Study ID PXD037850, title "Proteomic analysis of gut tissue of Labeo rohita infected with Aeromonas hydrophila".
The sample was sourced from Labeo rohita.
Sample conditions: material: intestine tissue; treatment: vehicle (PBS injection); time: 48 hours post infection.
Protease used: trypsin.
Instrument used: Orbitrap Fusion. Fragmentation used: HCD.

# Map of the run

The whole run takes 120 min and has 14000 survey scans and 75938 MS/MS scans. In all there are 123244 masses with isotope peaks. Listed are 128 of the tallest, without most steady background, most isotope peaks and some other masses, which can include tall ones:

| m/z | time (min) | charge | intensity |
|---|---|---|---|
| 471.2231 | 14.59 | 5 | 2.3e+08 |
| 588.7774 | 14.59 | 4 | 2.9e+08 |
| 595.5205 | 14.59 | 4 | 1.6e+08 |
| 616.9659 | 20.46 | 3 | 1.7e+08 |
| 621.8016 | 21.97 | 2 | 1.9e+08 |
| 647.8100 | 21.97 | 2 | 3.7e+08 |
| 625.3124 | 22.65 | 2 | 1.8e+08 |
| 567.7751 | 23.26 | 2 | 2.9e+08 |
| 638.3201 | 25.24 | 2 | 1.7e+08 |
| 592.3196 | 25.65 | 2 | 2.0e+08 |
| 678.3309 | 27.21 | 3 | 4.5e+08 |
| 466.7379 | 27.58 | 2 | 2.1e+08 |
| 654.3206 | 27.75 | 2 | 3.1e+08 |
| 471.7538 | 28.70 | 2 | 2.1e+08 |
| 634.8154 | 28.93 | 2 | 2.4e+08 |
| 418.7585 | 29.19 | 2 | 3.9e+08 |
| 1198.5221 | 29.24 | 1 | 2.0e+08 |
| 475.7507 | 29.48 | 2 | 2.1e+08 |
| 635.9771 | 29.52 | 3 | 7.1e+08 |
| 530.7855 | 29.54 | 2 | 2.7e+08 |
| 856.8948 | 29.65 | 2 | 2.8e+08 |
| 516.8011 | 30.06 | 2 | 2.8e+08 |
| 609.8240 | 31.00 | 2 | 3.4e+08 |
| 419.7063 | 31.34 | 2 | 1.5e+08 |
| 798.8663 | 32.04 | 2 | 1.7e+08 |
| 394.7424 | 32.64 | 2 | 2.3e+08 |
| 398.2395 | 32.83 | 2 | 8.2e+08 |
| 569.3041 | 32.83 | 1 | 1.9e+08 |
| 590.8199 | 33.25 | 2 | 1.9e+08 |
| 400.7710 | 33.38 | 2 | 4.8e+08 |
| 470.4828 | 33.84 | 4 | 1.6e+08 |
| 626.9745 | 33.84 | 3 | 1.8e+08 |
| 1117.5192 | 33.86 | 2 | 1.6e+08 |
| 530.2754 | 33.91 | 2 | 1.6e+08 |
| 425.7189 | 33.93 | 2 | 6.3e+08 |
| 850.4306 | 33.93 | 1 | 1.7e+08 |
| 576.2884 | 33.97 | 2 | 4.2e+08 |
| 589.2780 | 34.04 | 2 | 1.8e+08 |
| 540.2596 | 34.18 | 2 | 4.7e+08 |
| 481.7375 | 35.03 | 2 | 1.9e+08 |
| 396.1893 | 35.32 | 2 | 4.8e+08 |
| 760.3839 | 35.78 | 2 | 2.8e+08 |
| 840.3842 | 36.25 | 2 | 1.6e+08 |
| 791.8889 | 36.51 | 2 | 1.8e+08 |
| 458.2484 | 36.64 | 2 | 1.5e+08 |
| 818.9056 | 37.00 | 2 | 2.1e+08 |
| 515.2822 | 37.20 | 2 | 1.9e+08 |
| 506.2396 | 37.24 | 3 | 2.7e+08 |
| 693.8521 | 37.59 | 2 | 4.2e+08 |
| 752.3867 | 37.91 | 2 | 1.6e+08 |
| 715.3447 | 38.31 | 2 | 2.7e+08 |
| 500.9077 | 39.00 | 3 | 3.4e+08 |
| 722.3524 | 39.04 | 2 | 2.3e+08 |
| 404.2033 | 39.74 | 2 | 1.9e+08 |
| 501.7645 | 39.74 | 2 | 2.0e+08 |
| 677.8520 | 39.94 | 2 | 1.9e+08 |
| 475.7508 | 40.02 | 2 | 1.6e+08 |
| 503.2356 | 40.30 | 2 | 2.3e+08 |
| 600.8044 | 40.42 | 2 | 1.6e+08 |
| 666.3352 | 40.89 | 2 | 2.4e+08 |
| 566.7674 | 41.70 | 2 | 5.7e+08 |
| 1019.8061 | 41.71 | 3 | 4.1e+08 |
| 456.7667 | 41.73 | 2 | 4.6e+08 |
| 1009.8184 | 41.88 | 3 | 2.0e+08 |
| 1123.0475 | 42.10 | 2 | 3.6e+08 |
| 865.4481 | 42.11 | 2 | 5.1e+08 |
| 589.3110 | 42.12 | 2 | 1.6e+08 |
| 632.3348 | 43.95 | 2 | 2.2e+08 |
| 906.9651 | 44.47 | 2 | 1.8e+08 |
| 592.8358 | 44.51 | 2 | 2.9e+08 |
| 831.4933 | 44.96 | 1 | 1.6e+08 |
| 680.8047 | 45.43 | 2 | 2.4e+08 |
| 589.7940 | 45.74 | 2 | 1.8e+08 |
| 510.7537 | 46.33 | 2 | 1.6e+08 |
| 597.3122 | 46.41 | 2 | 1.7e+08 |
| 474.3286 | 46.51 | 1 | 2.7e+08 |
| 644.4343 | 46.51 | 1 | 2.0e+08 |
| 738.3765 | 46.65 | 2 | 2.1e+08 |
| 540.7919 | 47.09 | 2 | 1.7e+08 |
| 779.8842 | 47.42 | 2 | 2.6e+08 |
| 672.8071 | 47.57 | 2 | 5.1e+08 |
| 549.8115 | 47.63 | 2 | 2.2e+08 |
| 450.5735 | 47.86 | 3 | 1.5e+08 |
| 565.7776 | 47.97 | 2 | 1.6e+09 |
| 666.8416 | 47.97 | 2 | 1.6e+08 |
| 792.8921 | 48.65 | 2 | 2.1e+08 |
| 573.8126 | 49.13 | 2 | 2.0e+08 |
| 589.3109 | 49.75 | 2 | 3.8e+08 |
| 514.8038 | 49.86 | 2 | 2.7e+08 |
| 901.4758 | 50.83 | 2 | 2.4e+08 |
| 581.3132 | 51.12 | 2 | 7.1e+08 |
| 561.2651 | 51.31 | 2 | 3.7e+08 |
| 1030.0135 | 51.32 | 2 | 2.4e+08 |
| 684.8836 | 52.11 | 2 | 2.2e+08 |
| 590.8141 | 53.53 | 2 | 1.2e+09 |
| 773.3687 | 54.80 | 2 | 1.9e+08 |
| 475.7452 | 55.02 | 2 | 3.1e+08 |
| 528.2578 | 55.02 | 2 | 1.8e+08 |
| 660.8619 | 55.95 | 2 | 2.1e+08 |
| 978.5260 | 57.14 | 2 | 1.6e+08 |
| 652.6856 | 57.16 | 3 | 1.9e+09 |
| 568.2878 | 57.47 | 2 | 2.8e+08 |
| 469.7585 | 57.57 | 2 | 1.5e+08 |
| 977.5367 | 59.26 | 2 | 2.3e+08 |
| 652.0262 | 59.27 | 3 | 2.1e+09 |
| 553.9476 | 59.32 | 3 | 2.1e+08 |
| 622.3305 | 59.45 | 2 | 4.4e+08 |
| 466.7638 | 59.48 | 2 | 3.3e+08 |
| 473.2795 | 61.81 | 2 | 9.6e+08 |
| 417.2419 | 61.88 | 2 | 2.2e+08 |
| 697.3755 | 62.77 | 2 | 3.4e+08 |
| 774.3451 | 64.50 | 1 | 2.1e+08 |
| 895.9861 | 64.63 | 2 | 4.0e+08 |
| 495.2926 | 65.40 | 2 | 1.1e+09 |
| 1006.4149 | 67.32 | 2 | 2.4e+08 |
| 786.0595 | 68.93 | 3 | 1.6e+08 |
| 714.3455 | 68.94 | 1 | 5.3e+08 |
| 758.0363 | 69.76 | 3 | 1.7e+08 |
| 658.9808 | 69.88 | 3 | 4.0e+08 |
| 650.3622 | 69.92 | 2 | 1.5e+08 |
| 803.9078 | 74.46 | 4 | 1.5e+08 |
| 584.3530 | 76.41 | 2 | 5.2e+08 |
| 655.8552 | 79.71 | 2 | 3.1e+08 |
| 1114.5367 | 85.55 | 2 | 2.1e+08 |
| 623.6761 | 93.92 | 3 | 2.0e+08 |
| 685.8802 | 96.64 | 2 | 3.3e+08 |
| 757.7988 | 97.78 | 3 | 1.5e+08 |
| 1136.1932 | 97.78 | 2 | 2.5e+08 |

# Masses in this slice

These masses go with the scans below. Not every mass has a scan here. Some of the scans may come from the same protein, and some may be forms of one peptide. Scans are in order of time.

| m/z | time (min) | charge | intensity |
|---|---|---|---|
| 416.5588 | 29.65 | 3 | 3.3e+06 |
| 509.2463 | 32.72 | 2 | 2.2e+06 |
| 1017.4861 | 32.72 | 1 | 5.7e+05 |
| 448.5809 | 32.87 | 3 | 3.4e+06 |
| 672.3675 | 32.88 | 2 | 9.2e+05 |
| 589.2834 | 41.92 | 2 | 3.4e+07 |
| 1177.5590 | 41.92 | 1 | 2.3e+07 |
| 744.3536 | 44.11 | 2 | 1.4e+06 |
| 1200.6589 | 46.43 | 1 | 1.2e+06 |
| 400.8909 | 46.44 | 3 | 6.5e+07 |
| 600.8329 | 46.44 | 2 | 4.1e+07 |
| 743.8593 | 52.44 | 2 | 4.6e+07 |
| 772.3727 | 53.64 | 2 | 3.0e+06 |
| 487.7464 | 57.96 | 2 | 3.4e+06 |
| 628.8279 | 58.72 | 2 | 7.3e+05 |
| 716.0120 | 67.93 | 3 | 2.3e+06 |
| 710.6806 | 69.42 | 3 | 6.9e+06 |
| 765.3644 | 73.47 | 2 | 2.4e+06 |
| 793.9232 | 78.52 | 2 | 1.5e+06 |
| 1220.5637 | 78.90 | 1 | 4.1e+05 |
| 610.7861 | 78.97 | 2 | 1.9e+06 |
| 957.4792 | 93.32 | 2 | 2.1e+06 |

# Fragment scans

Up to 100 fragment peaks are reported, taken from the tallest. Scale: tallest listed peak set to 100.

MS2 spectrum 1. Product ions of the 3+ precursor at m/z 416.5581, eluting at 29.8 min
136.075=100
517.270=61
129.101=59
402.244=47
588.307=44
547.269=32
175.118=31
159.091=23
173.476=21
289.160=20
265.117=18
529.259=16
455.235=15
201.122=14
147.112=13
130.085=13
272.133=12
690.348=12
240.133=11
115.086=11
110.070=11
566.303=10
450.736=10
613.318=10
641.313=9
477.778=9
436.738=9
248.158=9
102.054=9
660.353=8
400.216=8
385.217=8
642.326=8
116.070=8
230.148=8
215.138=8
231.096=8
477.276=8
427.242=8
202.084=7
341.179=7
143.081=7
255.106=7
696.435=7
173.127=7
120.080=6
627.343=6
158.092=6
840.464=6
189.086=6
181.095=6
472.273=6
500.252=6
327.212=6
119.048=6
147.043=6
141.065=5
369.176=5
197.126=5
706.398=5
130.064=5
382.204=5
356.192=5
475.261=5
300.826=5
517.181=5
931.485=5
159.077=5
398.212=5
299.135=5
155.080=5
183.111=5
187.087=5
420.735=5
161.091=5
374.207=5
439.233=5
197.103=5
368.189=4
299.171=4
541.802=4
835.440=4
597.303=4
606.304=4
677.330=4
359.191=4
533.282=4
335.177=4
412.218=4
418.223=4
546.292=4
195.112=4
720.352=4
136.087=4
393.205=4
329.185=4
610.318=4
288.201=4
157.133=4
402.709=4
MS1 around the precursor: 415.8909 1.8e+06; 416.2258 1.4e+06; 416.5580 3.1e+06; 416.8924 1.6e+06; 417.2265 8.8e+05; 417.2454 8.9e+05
Assignment: STKTEIADLNR [0.99]
Protein: Keratin, type II cytoskeletal 8 (H4Q32_015947, A0ABQ8LGT7) (or a close relative)
Interpreted peaks: 175.12 y1; 289.16 y2; 402.24 y3; 517.27 y4; 588.31 y5; 931.49 y8; 189.09 b2; 418.22 b4; 547.27 b5; 660.35 b6; 158.09 y1-NH3; 272.13 y2-NH3; 385.22 y3-NH3; 299.17 b3-H2O; 400.22 b4-H2O; 529.26 b5-H2O; 161.09 a2; 341.18 int(KTE-H2O); 359.19 int(KTE); 472.27 int(KTEI); 102.05 immonium E

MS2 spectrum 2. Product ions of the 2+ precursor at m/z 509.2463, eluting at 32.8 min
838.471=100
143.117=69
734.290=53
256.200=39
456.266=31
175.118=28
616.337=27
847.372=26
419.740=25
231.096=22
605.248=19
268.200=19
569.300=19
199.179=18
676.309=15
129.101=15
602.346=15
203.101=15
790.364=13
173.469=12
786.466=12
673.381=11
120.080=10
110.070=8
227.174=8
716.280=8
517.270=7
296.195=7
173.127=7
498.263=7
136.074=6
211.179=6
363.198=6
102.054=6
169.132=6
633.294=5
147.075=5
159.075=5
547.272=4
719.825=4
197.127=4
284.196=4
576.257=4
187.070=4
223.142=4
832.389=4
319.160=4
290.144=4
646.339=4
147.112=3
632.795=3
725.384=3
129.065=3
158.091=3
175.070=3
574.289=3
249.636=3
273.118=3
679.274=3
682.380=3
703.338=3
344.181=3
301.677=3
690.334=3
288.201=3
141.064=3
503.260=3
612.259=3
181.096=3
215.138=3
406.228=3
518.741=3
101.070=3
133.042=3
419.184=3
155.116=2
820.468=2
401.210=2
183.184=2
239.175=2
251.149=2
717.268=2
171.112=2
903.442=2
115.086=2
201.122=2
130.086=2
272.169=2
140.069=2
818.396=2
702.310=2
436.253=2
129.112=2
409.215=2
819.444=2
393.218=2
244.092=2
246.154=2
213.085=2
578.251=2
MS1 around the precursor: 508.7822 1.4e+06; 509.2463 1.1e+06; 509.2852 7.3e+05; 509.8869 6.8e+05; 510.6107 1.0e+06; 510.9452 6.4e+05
Assignment: [+57.0215]-LLEGEEDR [0.85]
Protein: Keratin, type II cytoskeletal 8 (H4Q32_015947, A0ABQ8LGT7) (or a close relative)
Interpreted peaks: 175.12 y1; 290.14 y2; 419.18 y3; 605.25 y5; 734.29 y6; 847.37 y7; 171.11 b1; 284.20 b2; 158.09 y1-NH3; 273.12 y2-NH3; 716.28 y6-H2O; 717.27 y6-NH3; 143.12 a1; 256.20 a2; 102.05 immonium E; 129.11 immonium R

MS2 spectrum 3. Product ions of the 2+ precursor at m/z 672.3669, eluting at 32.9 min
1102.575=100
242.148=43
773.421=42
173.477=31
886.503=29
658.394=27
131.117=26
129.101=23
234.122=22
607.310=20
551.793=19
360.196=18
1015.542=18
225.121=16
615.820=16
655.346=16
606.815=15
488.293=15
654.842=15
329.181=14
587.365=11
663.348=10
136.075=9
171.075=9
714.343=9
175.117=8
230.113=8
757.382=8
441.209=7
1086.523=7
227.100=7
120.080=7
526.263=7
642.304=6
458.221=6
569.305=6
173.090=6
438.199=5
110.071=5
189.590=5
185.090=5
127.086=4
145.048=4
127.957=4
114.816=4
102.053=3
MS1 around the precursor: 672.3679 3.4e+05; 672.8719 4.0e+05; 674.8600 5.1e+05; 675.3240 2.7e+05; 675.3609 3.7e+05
Assignment: LQSEIDAVKGQR [0.99]
Protein: Keratin, type II cytoskeletal 8 (H4Q32_015947, A0ABQ8LGT7) (or a close relative)
Interpreted peaks: 175.12 y1; 360.20 y3; 488.29 y4; 658.39 y6; 773.42 y7; 886.50 y8; 1015.54 y9; 1102.58 y10; 551.79 y10^2; 615.82 y11^2; 242.15 b2; 329.18 b3; 458.22 b4; 606.82 y11-H2O^2; 607.31 y11-NH3^2; 225.12 b2-NH3; 102.05 immonium E

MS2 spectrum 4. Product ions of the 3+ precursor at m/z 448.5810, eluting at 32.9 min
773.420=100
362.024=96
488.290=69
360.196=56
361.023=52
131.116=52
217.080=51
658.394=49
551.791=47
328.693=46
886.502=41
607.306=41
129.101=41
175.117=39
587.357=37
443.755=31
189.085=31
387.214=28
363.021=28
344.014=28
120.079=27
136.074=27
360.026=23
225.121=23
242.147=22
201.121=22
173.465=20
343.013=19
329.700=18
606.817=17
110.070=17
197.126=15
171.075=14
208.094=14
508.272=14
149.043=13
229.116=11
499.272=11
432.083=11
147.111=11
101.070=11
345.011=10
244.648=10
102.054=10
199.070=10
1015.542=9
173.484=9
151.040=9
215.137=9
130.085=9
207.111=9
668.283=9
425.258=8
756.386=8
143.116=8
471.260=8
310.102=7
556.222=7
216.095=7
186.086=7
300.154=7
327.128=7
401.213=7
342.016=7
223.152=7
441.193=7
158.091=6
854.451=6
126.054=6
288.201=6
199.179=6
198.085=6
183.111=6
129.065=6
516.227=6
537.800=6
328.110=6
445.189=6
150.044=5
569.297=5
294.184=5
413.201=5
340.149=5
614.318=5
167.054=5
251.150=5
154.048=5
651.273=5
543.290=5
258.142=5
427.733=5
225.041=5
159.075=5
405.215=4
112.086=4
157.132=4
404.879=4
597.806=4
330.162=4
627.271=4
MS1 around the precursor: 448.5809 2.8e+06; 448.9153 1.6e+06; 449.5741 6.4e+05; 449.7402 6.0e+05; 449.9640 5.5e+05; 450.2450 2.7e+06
The same neutral mass as scan 3, in a different charge state and at about the same time. Recurring here: scan 3's y1, y3, y4, y6, y7, y8, y9 and y10^2.
Assignment: LQSEIDAVKGQR [0.99]
Protein: Keratin, type II cytoskeletal 8 (H4Q32_015947, A0ABQ8LGT7) (or a close relative)
Interpreted peaks: 175.12 y1; 360.20 y3; 488.29 y4; 244.65 y4^2; 587.36 y5; 294.18 y5^2; 658.39 y6; 329.70 y6^2; 773.42 y7; 387.21 y7^2; 886.50 y8; 443.76 y8^2; 1015.54 y9; 508.27 y9^2; 551.79 y10^2; 242.15 b2; 158.09 y1-NH3; 471.26 y4-NH3; 756.39 y7-NH3; 499.27 y9-H2O^2; 606.82 y11-H2O^2; 607.31 y11-NH3^2; 225.12 b2-NH3; 441.19 b4-NH3; 186.09 int(GQ); 189.09 int(SE-CO); 198.09 int(QS-H2O); 199.07 int(SE-H2O); 201.12 int(ID-CO); 216.10 int(QS); 217.08 int(SE); 229.12 int(ID); 300.15 int(IDA); 330.16 int(SEI); 445.19 int(SEID); 101.07 immonium Q; 102.05 immonium E; 112.09 immonium R-NH3

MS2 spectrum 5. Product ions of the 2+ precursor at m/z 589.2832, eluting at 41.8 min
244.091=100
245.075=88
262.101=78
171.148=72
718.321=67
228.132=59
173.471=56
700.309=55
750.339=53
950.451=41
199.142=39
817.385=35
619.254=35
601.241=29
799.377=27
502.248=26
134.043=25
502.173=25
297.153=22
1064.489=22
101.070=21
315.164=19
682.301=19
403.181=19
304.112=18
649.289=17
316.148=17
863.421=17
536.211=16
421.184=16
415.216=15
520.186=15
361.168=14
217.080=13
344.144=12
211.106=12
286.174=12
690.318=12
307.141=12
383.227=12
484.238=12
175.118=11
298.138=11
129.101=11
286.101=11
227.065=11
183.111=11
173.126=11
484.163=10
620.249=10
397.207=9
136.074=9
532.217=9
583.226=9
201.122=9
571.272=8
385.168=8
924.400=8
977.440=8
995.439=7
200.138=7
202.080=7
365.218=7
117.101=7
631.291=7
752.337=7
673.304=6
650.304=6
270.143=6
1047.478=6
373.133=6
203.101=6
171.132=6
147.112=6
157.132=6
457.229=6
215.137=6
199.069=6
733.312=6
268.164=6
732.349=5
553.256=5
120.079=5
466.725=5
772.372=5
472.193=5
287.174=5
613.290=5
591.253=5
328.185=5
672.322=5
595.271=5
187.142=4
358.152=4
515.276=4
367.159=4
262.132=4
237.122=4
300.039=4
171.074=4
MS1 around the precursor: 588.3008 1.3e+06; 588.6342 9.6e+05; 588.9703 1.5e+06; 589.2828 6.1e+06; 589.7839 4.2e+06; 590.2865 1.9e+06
Assignment: VVSESSEVVQD [0.99]
Protein: Keratin, type II cytoskeletal 8 (H4Q32_015947, A0ABQ8LGT7) (or a close relative)
Interpreted peaks: 134.04 y1; 262.10 y2; 361.17 y3; 199.14 b2; 286.17 b3; 415.22 b4; 502.25 b5; 718.32 b7; 817.39 b8; 244.09 y2-H2O; 245.08 y2-NH3; 344.14 y3-NH3; 268.16 b3-H2O; 397.21 b4-H2O; 484.24 b5-H2O; 571.27 b6-H2O; 700.31 b7-H2O; 799.38 b8-H2O; 171.15 a2; 199.07 int(SE-H2O); 217.08 int(SE); 286.10 int(SES-H2O); 298.14 int(VSE-H2O); 304.11 int(SES); 316.15 int(VSE); 328.19 int(EVV); 403.18 int(VSES); 101.07 immonium Q
Probable co-eluting peptide: INSITLDNC[+57.0215]K [z=2] - 147.11 y1; 228.13 b2; 307.14 y2; 315.16 b3; 421.18 y3; 536.21 y4; 649.29 y5; 750.34 y6; 863.42 y7; 950.45 y8; 1064.49 y9

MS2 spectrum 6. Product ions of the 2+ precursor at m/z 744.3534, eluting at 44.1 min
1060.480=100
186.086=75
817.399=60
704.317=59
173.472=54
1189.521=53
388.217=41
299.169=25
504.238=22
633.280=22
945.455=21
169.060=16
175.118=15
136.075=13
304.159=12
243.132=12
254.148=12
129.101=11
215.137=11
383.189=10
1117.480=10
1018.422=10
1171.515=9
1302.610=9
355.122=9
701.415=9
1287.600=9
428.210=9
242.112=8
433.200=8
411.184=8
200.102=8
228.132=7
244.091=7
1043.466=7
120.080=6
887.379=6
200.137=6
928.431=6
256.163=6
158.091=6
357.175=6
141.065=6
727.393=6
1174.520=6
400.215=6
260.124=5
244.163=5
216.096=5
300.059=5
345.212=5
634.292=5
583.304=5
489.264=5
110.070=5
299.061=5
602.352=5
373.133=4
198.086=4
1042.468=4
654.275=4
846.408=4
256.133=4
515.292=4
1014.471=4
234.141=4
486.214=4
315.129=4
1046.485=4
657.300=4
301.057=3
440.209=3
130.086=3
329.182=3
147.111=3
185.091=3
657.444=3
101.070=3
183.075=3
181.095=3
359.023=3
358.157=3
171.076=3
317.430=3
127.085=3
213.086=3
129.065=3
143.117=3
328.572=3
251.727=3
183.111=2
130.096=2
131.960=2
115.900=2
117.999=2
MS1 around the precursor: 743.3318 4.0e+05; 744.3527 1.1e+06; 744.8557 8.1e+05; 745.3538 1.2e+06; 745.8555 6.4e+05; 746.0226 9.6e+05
Assignment: ANLEN[+0.9840]QIAEAEER [0.99]
Protein: Keratin, type II cytoskeletal 8 (H4Q32_015947, A0ABQ8LGT7) (or a close relative)
Interpreted peaks: 175.12 y1; 304.16 y2; 433.20 y3; 504.24 y4; 633.28 y5; 704.32 y6; 817.40 y7; 945.46 y8; 1060.48 y9; 1189.52 y10; 1302.61 y11; 186.09 b2; 299.17 b3; 428.21 b4; 928.43 y8-NH3; 1042.47 y9-H2O; 1043.47 y9-NH3; 1171.52 y10-H2O; 169.06 b2-NH3; 411.18 b4-NH3; 158.09 a2; 400.22 a4; 200.14 int(NL-CO); 215.14 int(LE-CO); 216.10 int(N[+0.9840]Q-CO); 228.13 int(NL); 243.13 int(LE); 244.09 int(N[+0.9840]Q); 355.12 int(EN[+0.9840]Q-H2O); 357.18 int(NLE); 358.16 int(LEN[+0.9840]); 373.13 int(EN[+0.9840]Q); 486.21 int(LEN[+0.9840]Q); 101.07 immonium Q

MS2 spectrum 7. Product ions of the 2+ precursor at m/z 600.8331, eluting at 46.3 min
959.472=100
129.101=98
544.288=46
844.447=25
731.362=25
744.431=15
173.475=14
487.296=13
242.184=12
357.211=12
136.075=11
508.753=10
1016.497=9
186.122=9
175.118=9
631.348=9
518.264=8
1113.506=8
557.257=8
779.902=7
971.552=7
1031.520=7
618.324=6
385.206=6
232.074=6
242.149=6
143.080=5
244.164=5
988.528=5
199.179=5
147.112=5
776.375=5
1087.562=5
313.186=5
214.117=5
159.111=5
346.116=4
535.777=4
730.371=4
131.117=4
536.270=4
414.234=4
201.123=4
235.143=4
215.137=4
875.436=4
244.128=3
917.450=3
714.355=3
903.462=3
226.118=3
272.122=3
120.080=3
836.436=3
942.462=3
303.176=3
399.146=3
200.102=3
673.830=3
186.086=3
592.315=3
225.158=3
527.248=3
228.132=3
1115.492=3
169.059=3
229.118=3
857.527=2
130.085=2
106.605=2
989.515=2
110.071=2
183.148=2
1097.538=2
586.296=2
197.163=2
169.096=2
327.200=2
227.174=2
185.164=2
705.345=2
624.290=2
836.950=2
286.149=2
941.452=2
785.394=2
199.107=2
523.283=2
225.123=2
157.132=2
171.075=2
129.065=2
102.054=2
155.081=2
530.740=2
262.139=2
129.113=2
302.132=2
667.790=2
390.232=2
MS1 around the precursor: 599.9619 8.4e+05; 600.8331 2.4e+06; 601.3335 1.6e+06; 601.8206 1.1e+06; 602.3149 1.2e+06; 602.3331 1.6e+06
Assignment: IKDLEDALQR [0.99]
Protein: Keratin, type II cytoskeletal 8 (H4Q32_015947, A0ABQ8LGT7) (or a close relative)
Interpreted peaks: 175.12 y1; 303.18 y2; 487.30 y4; 731.36 y6; 844.45 y7; 959.47 y8; 1087.56 y9; 544.29 y9^2; 242.18 b2; 357.21 b3; 785.39 b7; 286.15 y2-NH3; 535.78 y9-NH3^2; 225.16 b2-NH3; 592.32 p-NH3^2; 313.19 int(ALQ); 102.05 immonium E; 129.11 immonium R

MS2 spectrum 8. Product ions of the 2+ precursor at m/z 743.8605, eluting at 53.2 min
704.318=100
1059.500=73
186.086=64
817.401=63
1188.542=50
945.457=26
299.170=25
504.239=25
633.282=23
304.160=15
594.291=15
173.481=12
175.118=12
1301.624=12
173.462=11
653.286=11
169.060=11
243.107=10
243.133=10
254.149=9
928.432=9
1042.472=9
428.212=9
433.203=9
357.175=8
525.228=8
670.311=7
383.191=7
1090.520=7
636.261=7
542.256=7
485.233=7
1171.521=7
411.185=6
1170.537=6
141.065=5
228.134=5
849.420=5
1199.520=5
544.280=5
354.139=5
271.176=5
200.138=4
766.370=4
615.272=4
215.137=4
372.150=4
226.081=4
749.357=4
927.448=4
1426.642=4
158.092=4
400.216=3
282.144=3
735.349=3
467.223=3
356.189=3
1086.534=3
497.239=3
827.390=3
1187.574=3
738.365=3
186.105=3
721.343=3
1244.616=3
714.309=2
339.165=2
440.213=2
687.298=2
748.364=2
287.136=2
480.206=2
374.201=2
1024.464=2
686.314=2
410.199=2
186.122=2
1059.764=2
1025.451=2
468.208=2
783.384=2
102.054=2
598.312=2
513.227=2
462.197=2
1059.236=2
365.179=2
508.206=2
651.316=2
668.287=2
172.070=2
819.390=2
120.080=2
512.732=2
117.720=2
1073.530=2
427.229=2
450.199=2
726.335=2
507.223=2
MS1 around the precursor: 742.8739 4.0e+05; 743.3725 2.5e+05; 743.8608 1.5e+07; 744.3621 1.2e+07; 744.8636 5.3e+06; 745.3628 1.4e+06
Relative to scan 6, this peptide measures about 0.99 Da lighter. Shared peaks include that scan's y1, y2, y3, y4, y5, y6, y7 and y8. Shifted by that mass: that scan's y9 to 1059.50, y10 to 1188.54, y11 to 1301.62.
Assignment: ANLENQIAEAEER [0.99]
Protein: Keratin, type II cytoskeletal 8 (H4Q32_015947, A0ABQ8LGT7) (or a close relative)
Interpreted peaks: 175.12 y1; 304.16 y2; 433.20 y3; 504.24 y4; 633.28 y5; 704.32 y6; 817.40 y7; 945.46 y8; 1059.50 y9; 1188.54 y10; 1301.62 y11; 651.32 y11^2; 186.09 b2; 299.17 b3; 428.21 b4; 542.26 b5; 670.31 b6; 287.14 y2-NH3; 615.27 y5-H2O; 687.30 y6-NH3; 927.45 y8-H2O; 928.43 y8-NH3; 1042.47 y9-NH3; 1170.54 y10-H2O; 1171.52 y10-NH3; 169.06 b2-NH3; 282.14 b3-NH3; 410.20 b4-H2O; 411.19 b4-NH3; 525.23 b5-NH3; 653.29 b6-NH3; 766.37 b7-NH3; 158.09 a2; 271.18 a3; 400.22 a4; 735.35 p-NH3^2; 200.14 int(NL-CO); 215.14 int(LE-CO); 228.13 int(NL); 243.11 int(NQ); 243.13 int(LE); 339.17 int(NLE-H2O); 354.14 int(ENQ-H2O); 356.19 int(NQI); 357.18 int(NLE); 372.15 int(ENQ); 427.23 int(NQIA); 485.23 int(LENQ); 102.05 immonium E

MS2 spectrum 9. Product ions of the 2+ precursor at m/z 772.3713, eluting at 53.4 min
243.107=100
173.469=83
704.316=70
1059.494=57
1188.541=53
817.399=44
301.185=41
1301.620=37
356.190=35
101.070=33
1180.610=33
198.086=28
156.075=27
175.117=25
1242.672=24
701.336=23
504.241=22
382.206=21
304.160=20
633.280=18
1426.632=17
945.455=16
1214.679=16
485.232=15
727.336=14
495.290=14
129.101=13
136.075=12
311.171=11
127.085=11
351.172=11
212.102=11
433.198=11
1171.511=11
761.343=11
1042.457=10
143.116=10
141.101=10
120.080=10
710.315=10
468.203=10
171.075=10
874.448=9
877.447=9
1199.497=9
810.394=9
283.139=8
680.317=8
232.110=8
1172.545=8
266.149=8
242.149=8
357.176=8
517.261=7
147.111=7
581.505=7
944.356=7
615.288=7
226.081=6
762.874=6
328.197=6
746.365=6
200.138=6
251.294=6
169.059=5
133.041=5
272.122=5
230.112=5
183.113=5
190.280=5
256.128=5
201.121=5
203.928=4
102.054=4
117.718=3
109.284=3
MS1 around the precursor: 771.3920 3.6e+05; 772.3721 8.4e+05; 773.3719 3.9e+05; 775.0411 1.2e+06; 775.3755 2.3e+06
Against scan 8, this peptide measures about 57.02 Da heavier. The peaks in common include that scan's y4, y5, y6, y7, y8, y9, y10 and y11. Moved by the same mass: scan 8's b2 to 243.11, b3 to 356.19, b4 to 485.23, b6 to 727.34.
Assignment: [+57.0215]-ANLENQIAEAEER [0.70]
Protein: Keratin, type II cytoskeletal 8 (H4Q32_015947, A0ABQ8LGT7) (or a close relative), if the peptide is right
Interpreted peaks: 175.12 y1; 304.16 y2; 433.20 y3; 504.24 y4; 633.28 y5; 704.32 y6; 817.40 y7; 945.46 y8; 1059.49 y9; 1188.54 y10; 1301.62 y11; 243.11 b2; 356.19 b3; 485.23 b4; 727.34 b6; 1171.51 y10-NH3; 226.08 b2-NH3; 468.20 b4-NH3; 101.07 a1; 328.20 a3; 242.15 int(QI); 272.12 int(AEA); 357.18 int(NLE); 102.05 immonium E

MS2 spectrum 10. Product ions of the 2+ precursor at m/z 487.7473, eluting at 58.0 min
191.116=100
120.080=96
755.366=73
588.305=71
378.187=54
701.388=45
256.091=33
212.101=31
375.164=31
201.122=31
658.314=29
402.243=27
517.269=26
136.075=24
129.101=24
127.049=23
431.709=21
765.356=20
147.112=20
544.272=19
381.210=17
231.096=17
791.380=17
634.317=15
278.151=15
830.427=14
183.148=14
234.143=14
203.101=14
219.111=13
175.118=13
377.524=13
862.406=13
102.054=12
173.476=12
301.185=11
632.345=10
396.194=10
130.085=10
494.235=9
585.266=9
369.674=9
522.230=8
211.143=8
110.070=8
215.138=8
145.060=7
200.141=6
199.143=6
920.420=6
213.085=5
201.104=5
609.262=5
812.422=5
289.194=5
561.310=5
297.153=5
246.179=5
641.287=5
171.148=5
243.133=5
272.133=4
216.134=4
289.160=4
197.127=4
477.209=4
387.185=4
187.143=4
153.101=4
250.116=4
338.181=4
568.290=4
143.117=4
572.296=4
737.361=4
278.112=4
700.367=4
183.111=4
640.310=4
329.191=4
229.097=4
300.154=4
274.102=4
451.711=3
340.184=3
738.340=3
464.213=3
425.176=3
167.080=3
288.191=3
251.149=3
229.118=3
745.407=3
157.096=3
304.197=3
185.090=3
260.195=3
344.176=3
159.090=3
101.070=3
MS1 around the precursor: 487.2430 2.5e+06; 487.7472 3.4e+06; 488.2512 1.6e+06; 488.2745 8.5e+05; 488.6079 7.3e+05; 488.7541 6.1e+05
Compared with scan 1, this peptide measures about 273.17 Da lighter. Recurring here: that scan's y1, y2, y3, y4 and y5. Shifted by that mass: scan 1's b5 to 274.10 (b2 here), b6 to 387.19 (b3 here).
Assignment: [+43.0058]-TEIADLNR [0.90]
Protein: Keratin, type II cytoskeletal 8 (H4Q32_015947, A0ABQ8LGT7) (or a close relative)
Interpreted peaks: 175.12 y1; 289.16 y2; 402.24 y3; 517.27 y4; 588.31 y5; 701.39 y6; 830.43 y7; 145.06 b1; 274.10 b2; 387.19 b3; 272.13 y2-NH3; 812.42 y7-H2O; 256.09 b2-H2O; 102.05 immonium E

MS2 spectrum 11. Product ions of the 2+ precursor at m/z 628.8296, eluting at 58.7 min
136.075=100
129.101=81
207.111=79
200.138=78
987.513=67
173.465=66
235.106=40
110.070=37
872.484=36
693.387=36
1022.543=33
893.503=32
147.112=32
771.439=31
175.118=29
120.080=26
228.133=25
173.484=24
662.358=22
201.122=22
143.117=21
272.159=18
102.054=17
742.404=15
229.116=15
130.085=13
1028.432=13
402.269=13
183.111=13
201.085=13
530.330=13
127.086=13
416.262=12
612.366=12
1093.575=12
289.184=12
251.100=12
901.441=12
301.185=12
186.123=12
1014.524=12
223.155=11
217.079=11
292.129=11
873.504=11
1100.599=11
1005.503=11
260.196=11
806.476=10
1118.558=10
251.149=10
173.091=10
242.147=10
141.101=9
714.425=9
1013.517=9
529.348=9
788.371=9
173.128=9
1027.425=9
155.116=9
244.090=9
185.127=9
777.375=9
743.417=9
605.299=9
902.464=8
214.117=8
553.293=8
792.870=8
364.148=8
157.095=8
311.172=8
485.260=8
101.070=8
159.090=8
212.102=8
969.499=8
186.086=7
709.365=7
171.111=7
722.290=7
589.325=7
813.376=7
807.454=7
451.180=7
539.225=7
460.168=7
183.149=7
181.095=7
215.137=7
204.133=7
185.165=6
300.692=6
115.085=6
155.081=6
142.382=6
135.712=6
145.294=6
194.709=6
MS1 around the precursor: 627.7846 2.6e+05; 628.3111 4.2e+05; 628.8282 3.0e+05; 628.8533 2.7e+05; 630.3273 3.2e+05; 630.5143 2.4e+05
Assignment: YAESIYQLAAK [0.99]
Protein: Glutamate carboxypeptidase 2 (H4Q32_013421, A0ABQ8M1E0)
Interpreted peaks: 147.11 y1; 289.18 y3; 402.27 y4; 530.33 y5; 693.39 y6; 806.48 y7; 893.50 y8; 1022.54 y9; 1093.58 y10; 235.11 b2; 364.15 b3; 451.18 b4; 129.10 y1-H2O; 130.09 y1-NH3; 200.14 y2-H2O; 201.12 y2-NH3; 272.16 y3-NH3; 207.11 a2; 101.07 immonium Q; 102.05 immonium E; 136.08 immonium Y
Probable co-eluting peptide: GVIDTGNALIQR [z=2] - 157.10 b2; 175.12 y1; 714.43 y6; 771.44 y7; 872.48 y8; 987.51 y9; 1100.60 y10

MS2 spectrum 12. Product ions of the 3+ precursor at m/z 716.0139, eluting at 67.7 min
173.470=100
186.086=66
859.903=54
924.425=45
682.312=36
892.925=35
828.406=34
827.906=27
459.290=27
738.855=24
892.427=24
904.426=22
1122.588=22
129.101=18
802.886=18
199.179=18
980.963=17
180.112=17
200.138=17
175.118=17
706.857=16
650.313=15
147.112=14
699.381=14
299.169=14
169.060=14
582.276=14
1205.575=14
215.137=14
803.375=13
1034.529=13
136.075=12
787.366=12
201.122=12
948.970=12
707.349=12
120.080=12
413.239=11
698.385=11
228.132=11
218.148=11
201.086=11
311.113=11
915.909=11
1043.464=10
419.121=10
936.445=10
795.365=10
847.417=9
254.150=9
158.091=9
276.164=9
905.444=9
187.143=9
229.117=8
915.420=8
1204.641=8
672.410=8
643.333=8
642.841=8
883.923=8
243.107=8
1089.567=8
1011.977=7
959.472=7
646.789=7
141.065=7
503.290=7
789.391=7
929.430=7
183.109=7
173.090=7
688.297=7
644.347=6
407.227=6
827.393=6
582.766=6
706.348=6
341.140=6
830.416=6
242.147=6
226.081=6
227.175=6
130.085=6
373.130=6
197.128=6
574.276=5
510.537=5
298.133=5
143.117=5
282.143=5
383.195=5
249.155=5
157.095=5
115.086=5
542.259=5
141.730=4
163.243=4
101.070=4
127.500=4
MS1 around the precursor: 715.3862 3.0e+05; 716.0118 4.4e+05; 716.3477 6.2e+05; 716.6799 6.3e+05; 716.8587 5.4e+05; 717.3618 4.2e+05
Relative to scan 8, this peptide measures about 659.31 Da heavier. Shared peaks include that scan's b2, b3, b5 and y1. Shifted by that mass, divided by the ion's charge: scan 8's y11^2 to 980.96 (y17^2 here).
Assignment: ANLENQIAEAEERGEM[+15.9949]AVR [0.99]
Protein: Keratin, type II cytoskeletal 8 (H4Q32_015947, A0ABQ8LGT7) (or a close relative)
Interpreted peaks: 175.12 y1; 582.28 y10^2; 646.79 y11^2; 682.31 y12^2; 738.86 y13^2; 802.89 y14^2; 859.90 y15^2; 924.43 y16^2; 980.96 y17^2; 186.09 b2; 299.17 b3; 542.26 b5; 650.31 y12-CH4SO^2; 706.86 y13-CH4SO^2; 827.91 y15-CH4SO^2; 892.43 y16-CH4SO^2; 915.42 y16-H2O^2; 915.91 y16-NH3^2; 948.97 y17-CH4SO^2; 169.06 b2-NH3; 282.14 b3-NH3; 158.09 a2; 101.07 immonium Q; 828.41 y15-CH4SO^2 isotope; 892.93 y16-CH4SO^2 isotope

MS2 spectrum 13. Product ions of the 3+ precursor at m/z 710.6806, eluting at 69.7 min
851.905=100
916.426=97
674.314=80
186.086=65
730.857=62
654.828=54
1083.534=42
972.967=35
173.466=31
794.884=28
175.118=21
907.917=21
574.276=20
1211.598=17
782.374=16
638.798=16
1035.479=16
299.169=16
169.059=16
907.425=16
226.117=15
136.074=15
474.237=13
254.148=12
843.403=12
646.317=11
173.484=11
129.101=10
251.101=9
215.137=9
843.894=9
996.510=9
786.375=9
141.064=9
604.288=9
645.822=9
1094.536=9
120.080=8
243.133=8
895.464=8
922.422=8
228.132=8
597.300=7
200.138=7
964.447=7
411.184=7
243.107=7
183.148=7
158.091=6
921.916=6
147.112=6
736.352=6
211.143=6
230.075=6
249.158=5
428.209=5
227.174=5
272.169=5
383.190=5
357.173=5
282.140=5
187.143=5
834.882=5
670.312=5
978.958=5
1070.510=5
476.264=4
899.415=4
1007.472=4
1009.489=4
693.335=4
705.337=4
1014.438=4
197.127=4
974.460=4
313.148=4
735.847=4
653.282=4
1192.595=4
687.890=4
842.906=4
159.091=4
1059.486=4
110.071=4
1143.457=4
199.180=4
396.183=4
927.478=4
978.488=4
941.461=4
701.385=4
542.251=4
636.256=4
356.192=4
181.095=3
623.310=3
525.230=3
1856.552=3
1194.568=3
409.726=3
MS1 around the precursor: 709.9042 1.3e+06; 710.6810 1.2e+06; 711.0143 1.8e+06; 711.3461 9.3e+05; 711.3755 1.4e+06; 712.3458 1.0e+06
Relative to scan 12, this peptide measures about 16.00 Da lighter. Shared peaks include scan 12's b2, b3, b5 and y1. Moved by the same mass, divided by the ion's charge: that scan's y10^2 to 574.28, y11^2 to 638.80, y12^2 to 674.31, y13^2 to 730.86, y14^2 to 794.88.
Assignment: ANLENQIAEAEERGEMAVR [0.99]
Protein: Keratin, type II cytoskeletal 8 (H4Q32_015947, A0ABQ8LGT7) (or a close relative)
Interpreted peaks: 175.12 y1; 476.26 y4; 474.24 y8^2; 574.28 y10^2; 638.80 y11^2; 674.31 y12^2; 730.86 y13^2; 794.88 y14^2; 851.91 y15^2; 916.43 y16^2; 972.97 y17^2; 186.09 b2; 299.17 b3; 428.21 b4; 542.25 b5; 670.31 b6; 1059.49 y9-NH3; 786.38 y14-NH3^2; 842.91 y15-H2O^2; 907.43 y16-H2O^2; 907.92 y16-NH3^2; 964.45 y17-NH3^2; 169.06 b2-NH3; 282.14 b3-NH3; 411.18 b4-NH3; 525.23 b5-NH3; 653.28 b6-NH3; 158.09 a2; 200.14 int(NL-CO); 215.14 int(LE-CO); 228.13 int(NL); 243.11 int(NQ); 243.13 int(LE); 356.19 int(NQI); 357.17 int(NLE)

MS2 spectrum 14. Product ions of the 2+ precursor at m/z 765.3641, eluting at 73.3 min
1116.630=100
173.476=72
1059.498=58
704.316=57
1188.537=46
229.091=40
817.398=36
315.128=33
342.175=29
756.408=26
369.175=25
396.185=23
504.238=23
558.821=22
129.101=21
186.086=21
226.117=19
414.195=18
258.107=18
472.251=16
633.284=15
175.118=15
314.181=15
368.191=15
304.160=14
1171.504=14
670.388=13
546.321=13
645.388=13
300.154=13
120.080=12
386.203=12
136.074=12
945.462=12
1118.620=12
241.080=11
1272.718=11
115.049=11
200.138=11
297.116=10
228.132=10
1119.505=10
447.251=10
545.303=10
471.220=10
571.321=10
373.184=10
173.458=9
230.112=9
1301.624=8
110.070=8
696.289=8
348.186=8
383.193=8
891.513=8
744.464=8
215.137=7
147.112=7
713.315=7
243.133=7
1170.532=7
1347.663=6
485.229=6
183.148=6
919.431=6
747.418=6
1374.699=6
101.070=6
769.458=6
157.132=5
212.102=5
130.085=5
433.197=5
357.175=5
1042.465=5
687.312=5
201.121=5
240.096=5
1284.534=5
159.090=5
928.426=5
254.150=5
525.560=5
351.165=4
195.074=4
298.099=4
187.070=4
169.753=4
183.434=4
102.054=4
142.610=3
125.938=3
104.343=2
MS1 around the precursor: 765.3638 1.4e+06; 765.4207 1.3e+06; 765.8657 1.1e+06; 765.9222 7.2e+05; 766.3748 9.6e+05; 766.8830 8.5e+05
Against scan 8, this peptide measures about 43.01 Da heavier. The peaks in common include scan 8's y4, y5, y6, y7, y8, y9, y10 and y11. Moved by the same mass: that scan's b2 to 229.09, b3 to 342.18, b4 to 471.22, b6 to 713.32.
Assignment: [+43.0058]-ANLENQIAEAEER [0.85]
Protein: Keratin, type II cytoskeletal 8 (H4Q32_015947, A0ABQ8LGT7) (or a close relative)
Interpreted peaks: 175.12 y1; 304.16 y2; 433.20 y3; 504.24 y4; 633.28 y5; 704.32 y6; 817.40 y7; 945.46 y8; 1059.50 y9; 1188.54 y10; 1301.62 y11; 115.05 b1; 229.09 b2; 342.18 b3; 471.22 b4; 713.32 b6; 928.43 y8-NH3; 1042.47 y9-NH3; 1170.53 y10-H2O; 1171.50 y10-NH3; 696.29 b6-NH3; 314.18 a3; 357.18 int(NLE); 485.23 int(LENQ); 101.07 immonium Q; 102.05 immonium E

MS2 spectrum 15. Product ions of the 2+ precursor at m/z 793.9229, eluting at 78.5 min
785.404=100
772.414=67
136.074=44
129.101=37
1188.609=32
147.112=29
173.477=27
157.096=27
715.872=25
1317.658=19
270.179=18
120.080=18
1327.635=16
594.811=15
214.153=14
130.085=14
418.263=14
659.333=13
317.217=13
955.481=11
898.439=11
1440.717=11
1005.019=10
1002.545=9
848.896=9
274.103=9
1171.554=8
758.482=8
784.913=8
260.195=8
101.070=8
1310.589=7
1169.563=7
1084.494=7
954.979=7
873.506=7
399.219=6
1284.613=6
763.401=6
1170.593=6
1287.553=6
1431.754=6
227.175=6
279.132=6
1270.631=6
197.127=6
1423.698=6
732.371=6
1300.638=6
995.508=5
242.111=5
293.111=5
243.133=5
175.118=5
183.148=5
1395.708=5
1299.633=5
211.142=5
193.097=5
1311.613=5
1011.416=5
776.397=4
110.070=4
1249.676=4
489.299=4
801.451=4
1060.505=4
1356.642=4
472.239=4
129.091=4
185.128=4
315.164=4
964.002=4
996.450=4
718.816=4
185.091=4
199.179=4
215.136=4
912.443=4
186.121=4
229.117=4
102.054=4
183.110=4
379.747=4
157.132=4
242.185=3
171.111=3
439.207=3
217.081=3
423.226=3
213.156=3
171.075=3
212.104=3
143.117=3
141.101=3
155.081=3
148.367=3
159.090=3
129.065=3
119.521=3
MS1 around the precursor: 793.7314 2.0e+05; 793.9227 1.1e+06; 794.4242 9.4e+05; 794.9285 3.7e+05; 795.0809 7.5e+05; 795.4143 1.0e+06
Assignment: [+43.0058]-LLEGEEDRLATGIK [0.85]
Protein: Keratin, type II cytoskeletal 8 (H4Q32_015947, A0ABQ8LGT7) (or a close relative)
Interpreted peaks: 147.11 y1; 260.20 y2; 317.22 y3; 418.26 y4; 489.30 y5; 758.48 y7; 379.75 y7^2; 873.51 y8; 1002.55 y9; 1188.61 y11; 594.81 y11^2; 1317.66 y12; 659.33 y12^2; 715.87 y13^2; 157.10 b1; 270.18 b2; 399.22 b3; 1169.56 b10; 1270.63 b11; 1327.64 b12; 1440.72 b13; 130.09 y1-NH3; 1170.59 y11-H2O; 1299.63 y12-H2O; 1300.64 y12-NH3; 1423.70 b13-NH3; 129.10 a1; 242.19 a2; 784.91 p-H2O^2; 785.40 p-NH3^2; 143.12 int(GI-CO); 157.13 int(LA-CO); 171.11 int(GI); 185.13 int(LA); 215.14 int(LE-CO); 243.13 int(LE); 102.05 immonium E

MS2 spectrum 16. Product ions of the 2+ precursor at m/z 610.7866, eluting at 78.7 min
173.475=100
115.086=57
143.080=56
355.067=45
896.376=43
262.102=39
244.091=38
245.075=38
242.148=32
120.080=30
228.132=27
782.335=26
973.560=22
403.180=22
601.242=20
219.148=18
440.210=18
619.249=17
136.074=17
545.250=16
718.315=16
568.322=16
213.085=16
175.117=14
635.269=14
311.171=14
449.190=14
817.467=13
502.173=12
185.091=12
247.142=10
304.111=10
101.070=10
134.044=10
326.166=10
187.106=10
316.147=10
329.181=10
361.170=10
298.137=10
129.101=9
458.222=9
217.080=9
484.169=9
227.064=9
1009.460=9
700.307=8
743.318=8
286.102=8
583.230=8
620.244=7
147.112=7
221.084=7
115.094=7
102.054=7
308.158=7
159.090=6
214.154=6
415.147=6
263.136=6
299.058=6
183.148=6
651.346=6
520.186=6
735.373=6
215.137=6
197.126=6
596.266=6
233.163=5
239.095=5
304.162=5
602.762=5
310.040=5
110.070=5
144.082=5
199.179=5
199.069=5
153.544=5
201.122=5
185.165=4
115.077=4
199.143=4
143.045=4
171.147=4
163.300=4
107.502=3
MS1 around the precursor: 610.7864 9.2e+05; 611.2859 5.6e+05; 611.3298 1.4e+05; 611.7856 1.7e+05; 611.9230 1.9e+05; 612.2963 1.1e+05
Against scan 5, the neutral mass is about 43.01 Da heavier. Recurring here: that scan's y1, y2 and y3. Moved by the same mass: that scan's b2 to 242.15, b3 to 329.18, b4 to 458.22, b5 to 545.25.
Assignment: [+43.0058]-VVSESSEVVQD [0.90]
Protein: Keratin, type II cytoskeletal 8 (H4Q32_015947, A0ABQ8LGT7) (or a close relative)
Interpreted peaks: 134.04 y1; 262.10 y2; 361.17 y3; 143.08 b1; 242.15 b2; 329.18 b3; 458.22 b4; 545.25 b5; 244.09 y2-H2O; 245.08 y2-NH3; 311.17 b3-H2O; 440.21 b4-H2O; 743.32 b7-H2O; 115.09 a1; 214.15 a2; 286.10 int(SES-H2O); 298.14 int(VSE-H2O); 304.11 int(SES); 316.15 int(VSE); 403.18 int(VSES); 101.07 immonium Q; 102.05 immonium E; 144.08 b1 isotope

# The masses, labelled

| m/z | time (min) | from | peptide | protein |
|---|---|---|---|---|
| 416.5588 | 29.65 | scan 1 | STKTEIADLNR | Keratin, type II cytoskeletal 8 (A0ABQ8LGT7) (or a close relative) |
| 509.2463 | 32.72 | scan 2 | [+57.0215]-LLEGEEDR | Keratin, type II cytoskeletal 8 (A0ABQ8LGT7) (or a close relative) |
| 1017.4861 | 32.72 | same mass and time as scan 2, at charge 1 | [+57.0215]-LLEGEEDR | Keratin, type II cytoskeletal 8 (A0ABQ8LGT7) (or a close relative) |
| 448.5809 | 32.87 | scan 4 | LQSEIDAVKGQR | Keratin, type II cytoskeletal 8 (A0ABQ8LGT7) (or a close relative) |
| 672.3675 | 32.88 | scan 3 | LQSEIDAVKGQR | Keratin, type II cytoskeletal 8 (A0ABQ8LGT7) (or a close relative) |
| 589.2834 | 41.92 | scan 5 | VVSESSEVVQD | Keratin, type II cytoskeletal 8 (A0ABQ8LGT7) (or a close relative) |
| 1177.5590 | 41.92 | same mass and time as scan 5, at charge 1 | VVSESSEVVQD | Keratin, type II cytoskeletal 8 (A0ABQ8LGT7) (or a close relative) |
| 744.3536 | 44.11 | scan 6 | ANLEN[+0.9840]QIAEAEER | Keratin, type II cytoskeletal 8 (A0ABQ8LGT7) (or a close relative) |
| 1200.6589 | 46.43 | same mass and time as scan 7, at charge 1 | IKDLEDALQR | Keratin, type II cytoskeletal 8 (A0ABQ8LGT7) (or a close relative) |
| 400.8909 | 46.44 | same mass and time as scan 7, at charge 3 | IKDLEDALQR | Keratin, type II cytoskeletal 8 (A0ABQ8LGT7) (or a close relative) |
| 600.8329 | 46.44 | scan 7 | IKDLEDALQR | Keratin, type II cytoskeletal 8 (A0ABQ8LGT7) (or a close relative) |
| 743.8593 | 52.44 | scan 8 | ANLENQIAEAEER | Keratin, type II cytoskeletal 8 (A0ABQ8LGT7) (or a close relative) |
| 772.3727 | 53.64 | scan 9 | [+57.0215]-ANLENQIAEAEER (uncertain) | Keratin, type II cytoskeletal 8 (A0ABQ8LGT7) (or a close relative), if the peptide is right |
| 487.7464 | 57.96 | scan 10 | [+43.0058]-TEIADLNR | Keratin, type II cytoskeletal 8 (A0ABQ8LGT7) (or a close relative) |
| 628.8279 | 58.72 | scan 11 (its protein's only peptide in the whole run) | YAESIYQLAAK | Glutamate carboxypeptidase 2 (A0ABQ8M1E0) (rests on one peptide) |
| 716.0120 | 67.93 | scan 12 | ANLENQIAEAEERGEM[+15.9949]AVR | Keratin, type II cytoskeletal 8 (A0ABQ8LGT7) (or a close relative) |
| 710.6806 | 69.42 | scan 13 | ANLENQIAEAEERGEMAVR | Keratin, type II cytoskeletal 8 (A0ABQ8LGT7) (or a close relative) |
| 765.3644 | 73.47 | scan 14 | [+43.0058]-ANLENQIAEAEER | Keratin, type II cytoskeletal 8 (A0ABQ8LGT7) (or a close relative) |
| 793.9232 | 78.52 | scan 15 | [+43.0058]-LLEGEEDRLATGIK | Keratin, type II cytoskeletal 8 (A0ABQ8LGT7) (or a close relative) |
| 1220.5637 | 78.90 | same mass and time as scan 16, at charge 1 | [+43.0058]-VVSESSEVVQD | Keratin, type II cytoskeletal 8 (A0ABQ8LGT7) (or a close relative) |
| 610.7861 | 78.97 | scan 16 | [+43.0058]-VVSESSEVVQD | Keratin, type II cytoskeletal 8 (A0ABQ8LGT7) (or a close relative) |
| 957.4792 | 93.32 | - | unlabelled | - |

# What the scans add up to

- Scans 1, 2, 3, 4, 5, 6, 7, 8, 10, 12, 13, 14, 15 and 16: 9 peptides of Keratin, type II cytoskeletal 8 (H4Q32_015947, A0ABQ8LGT7). These scans cover residues 381-391, 396-426, 432-441, 473-486 and 577-587 of its 587 residues. Scan 9 may belong here too.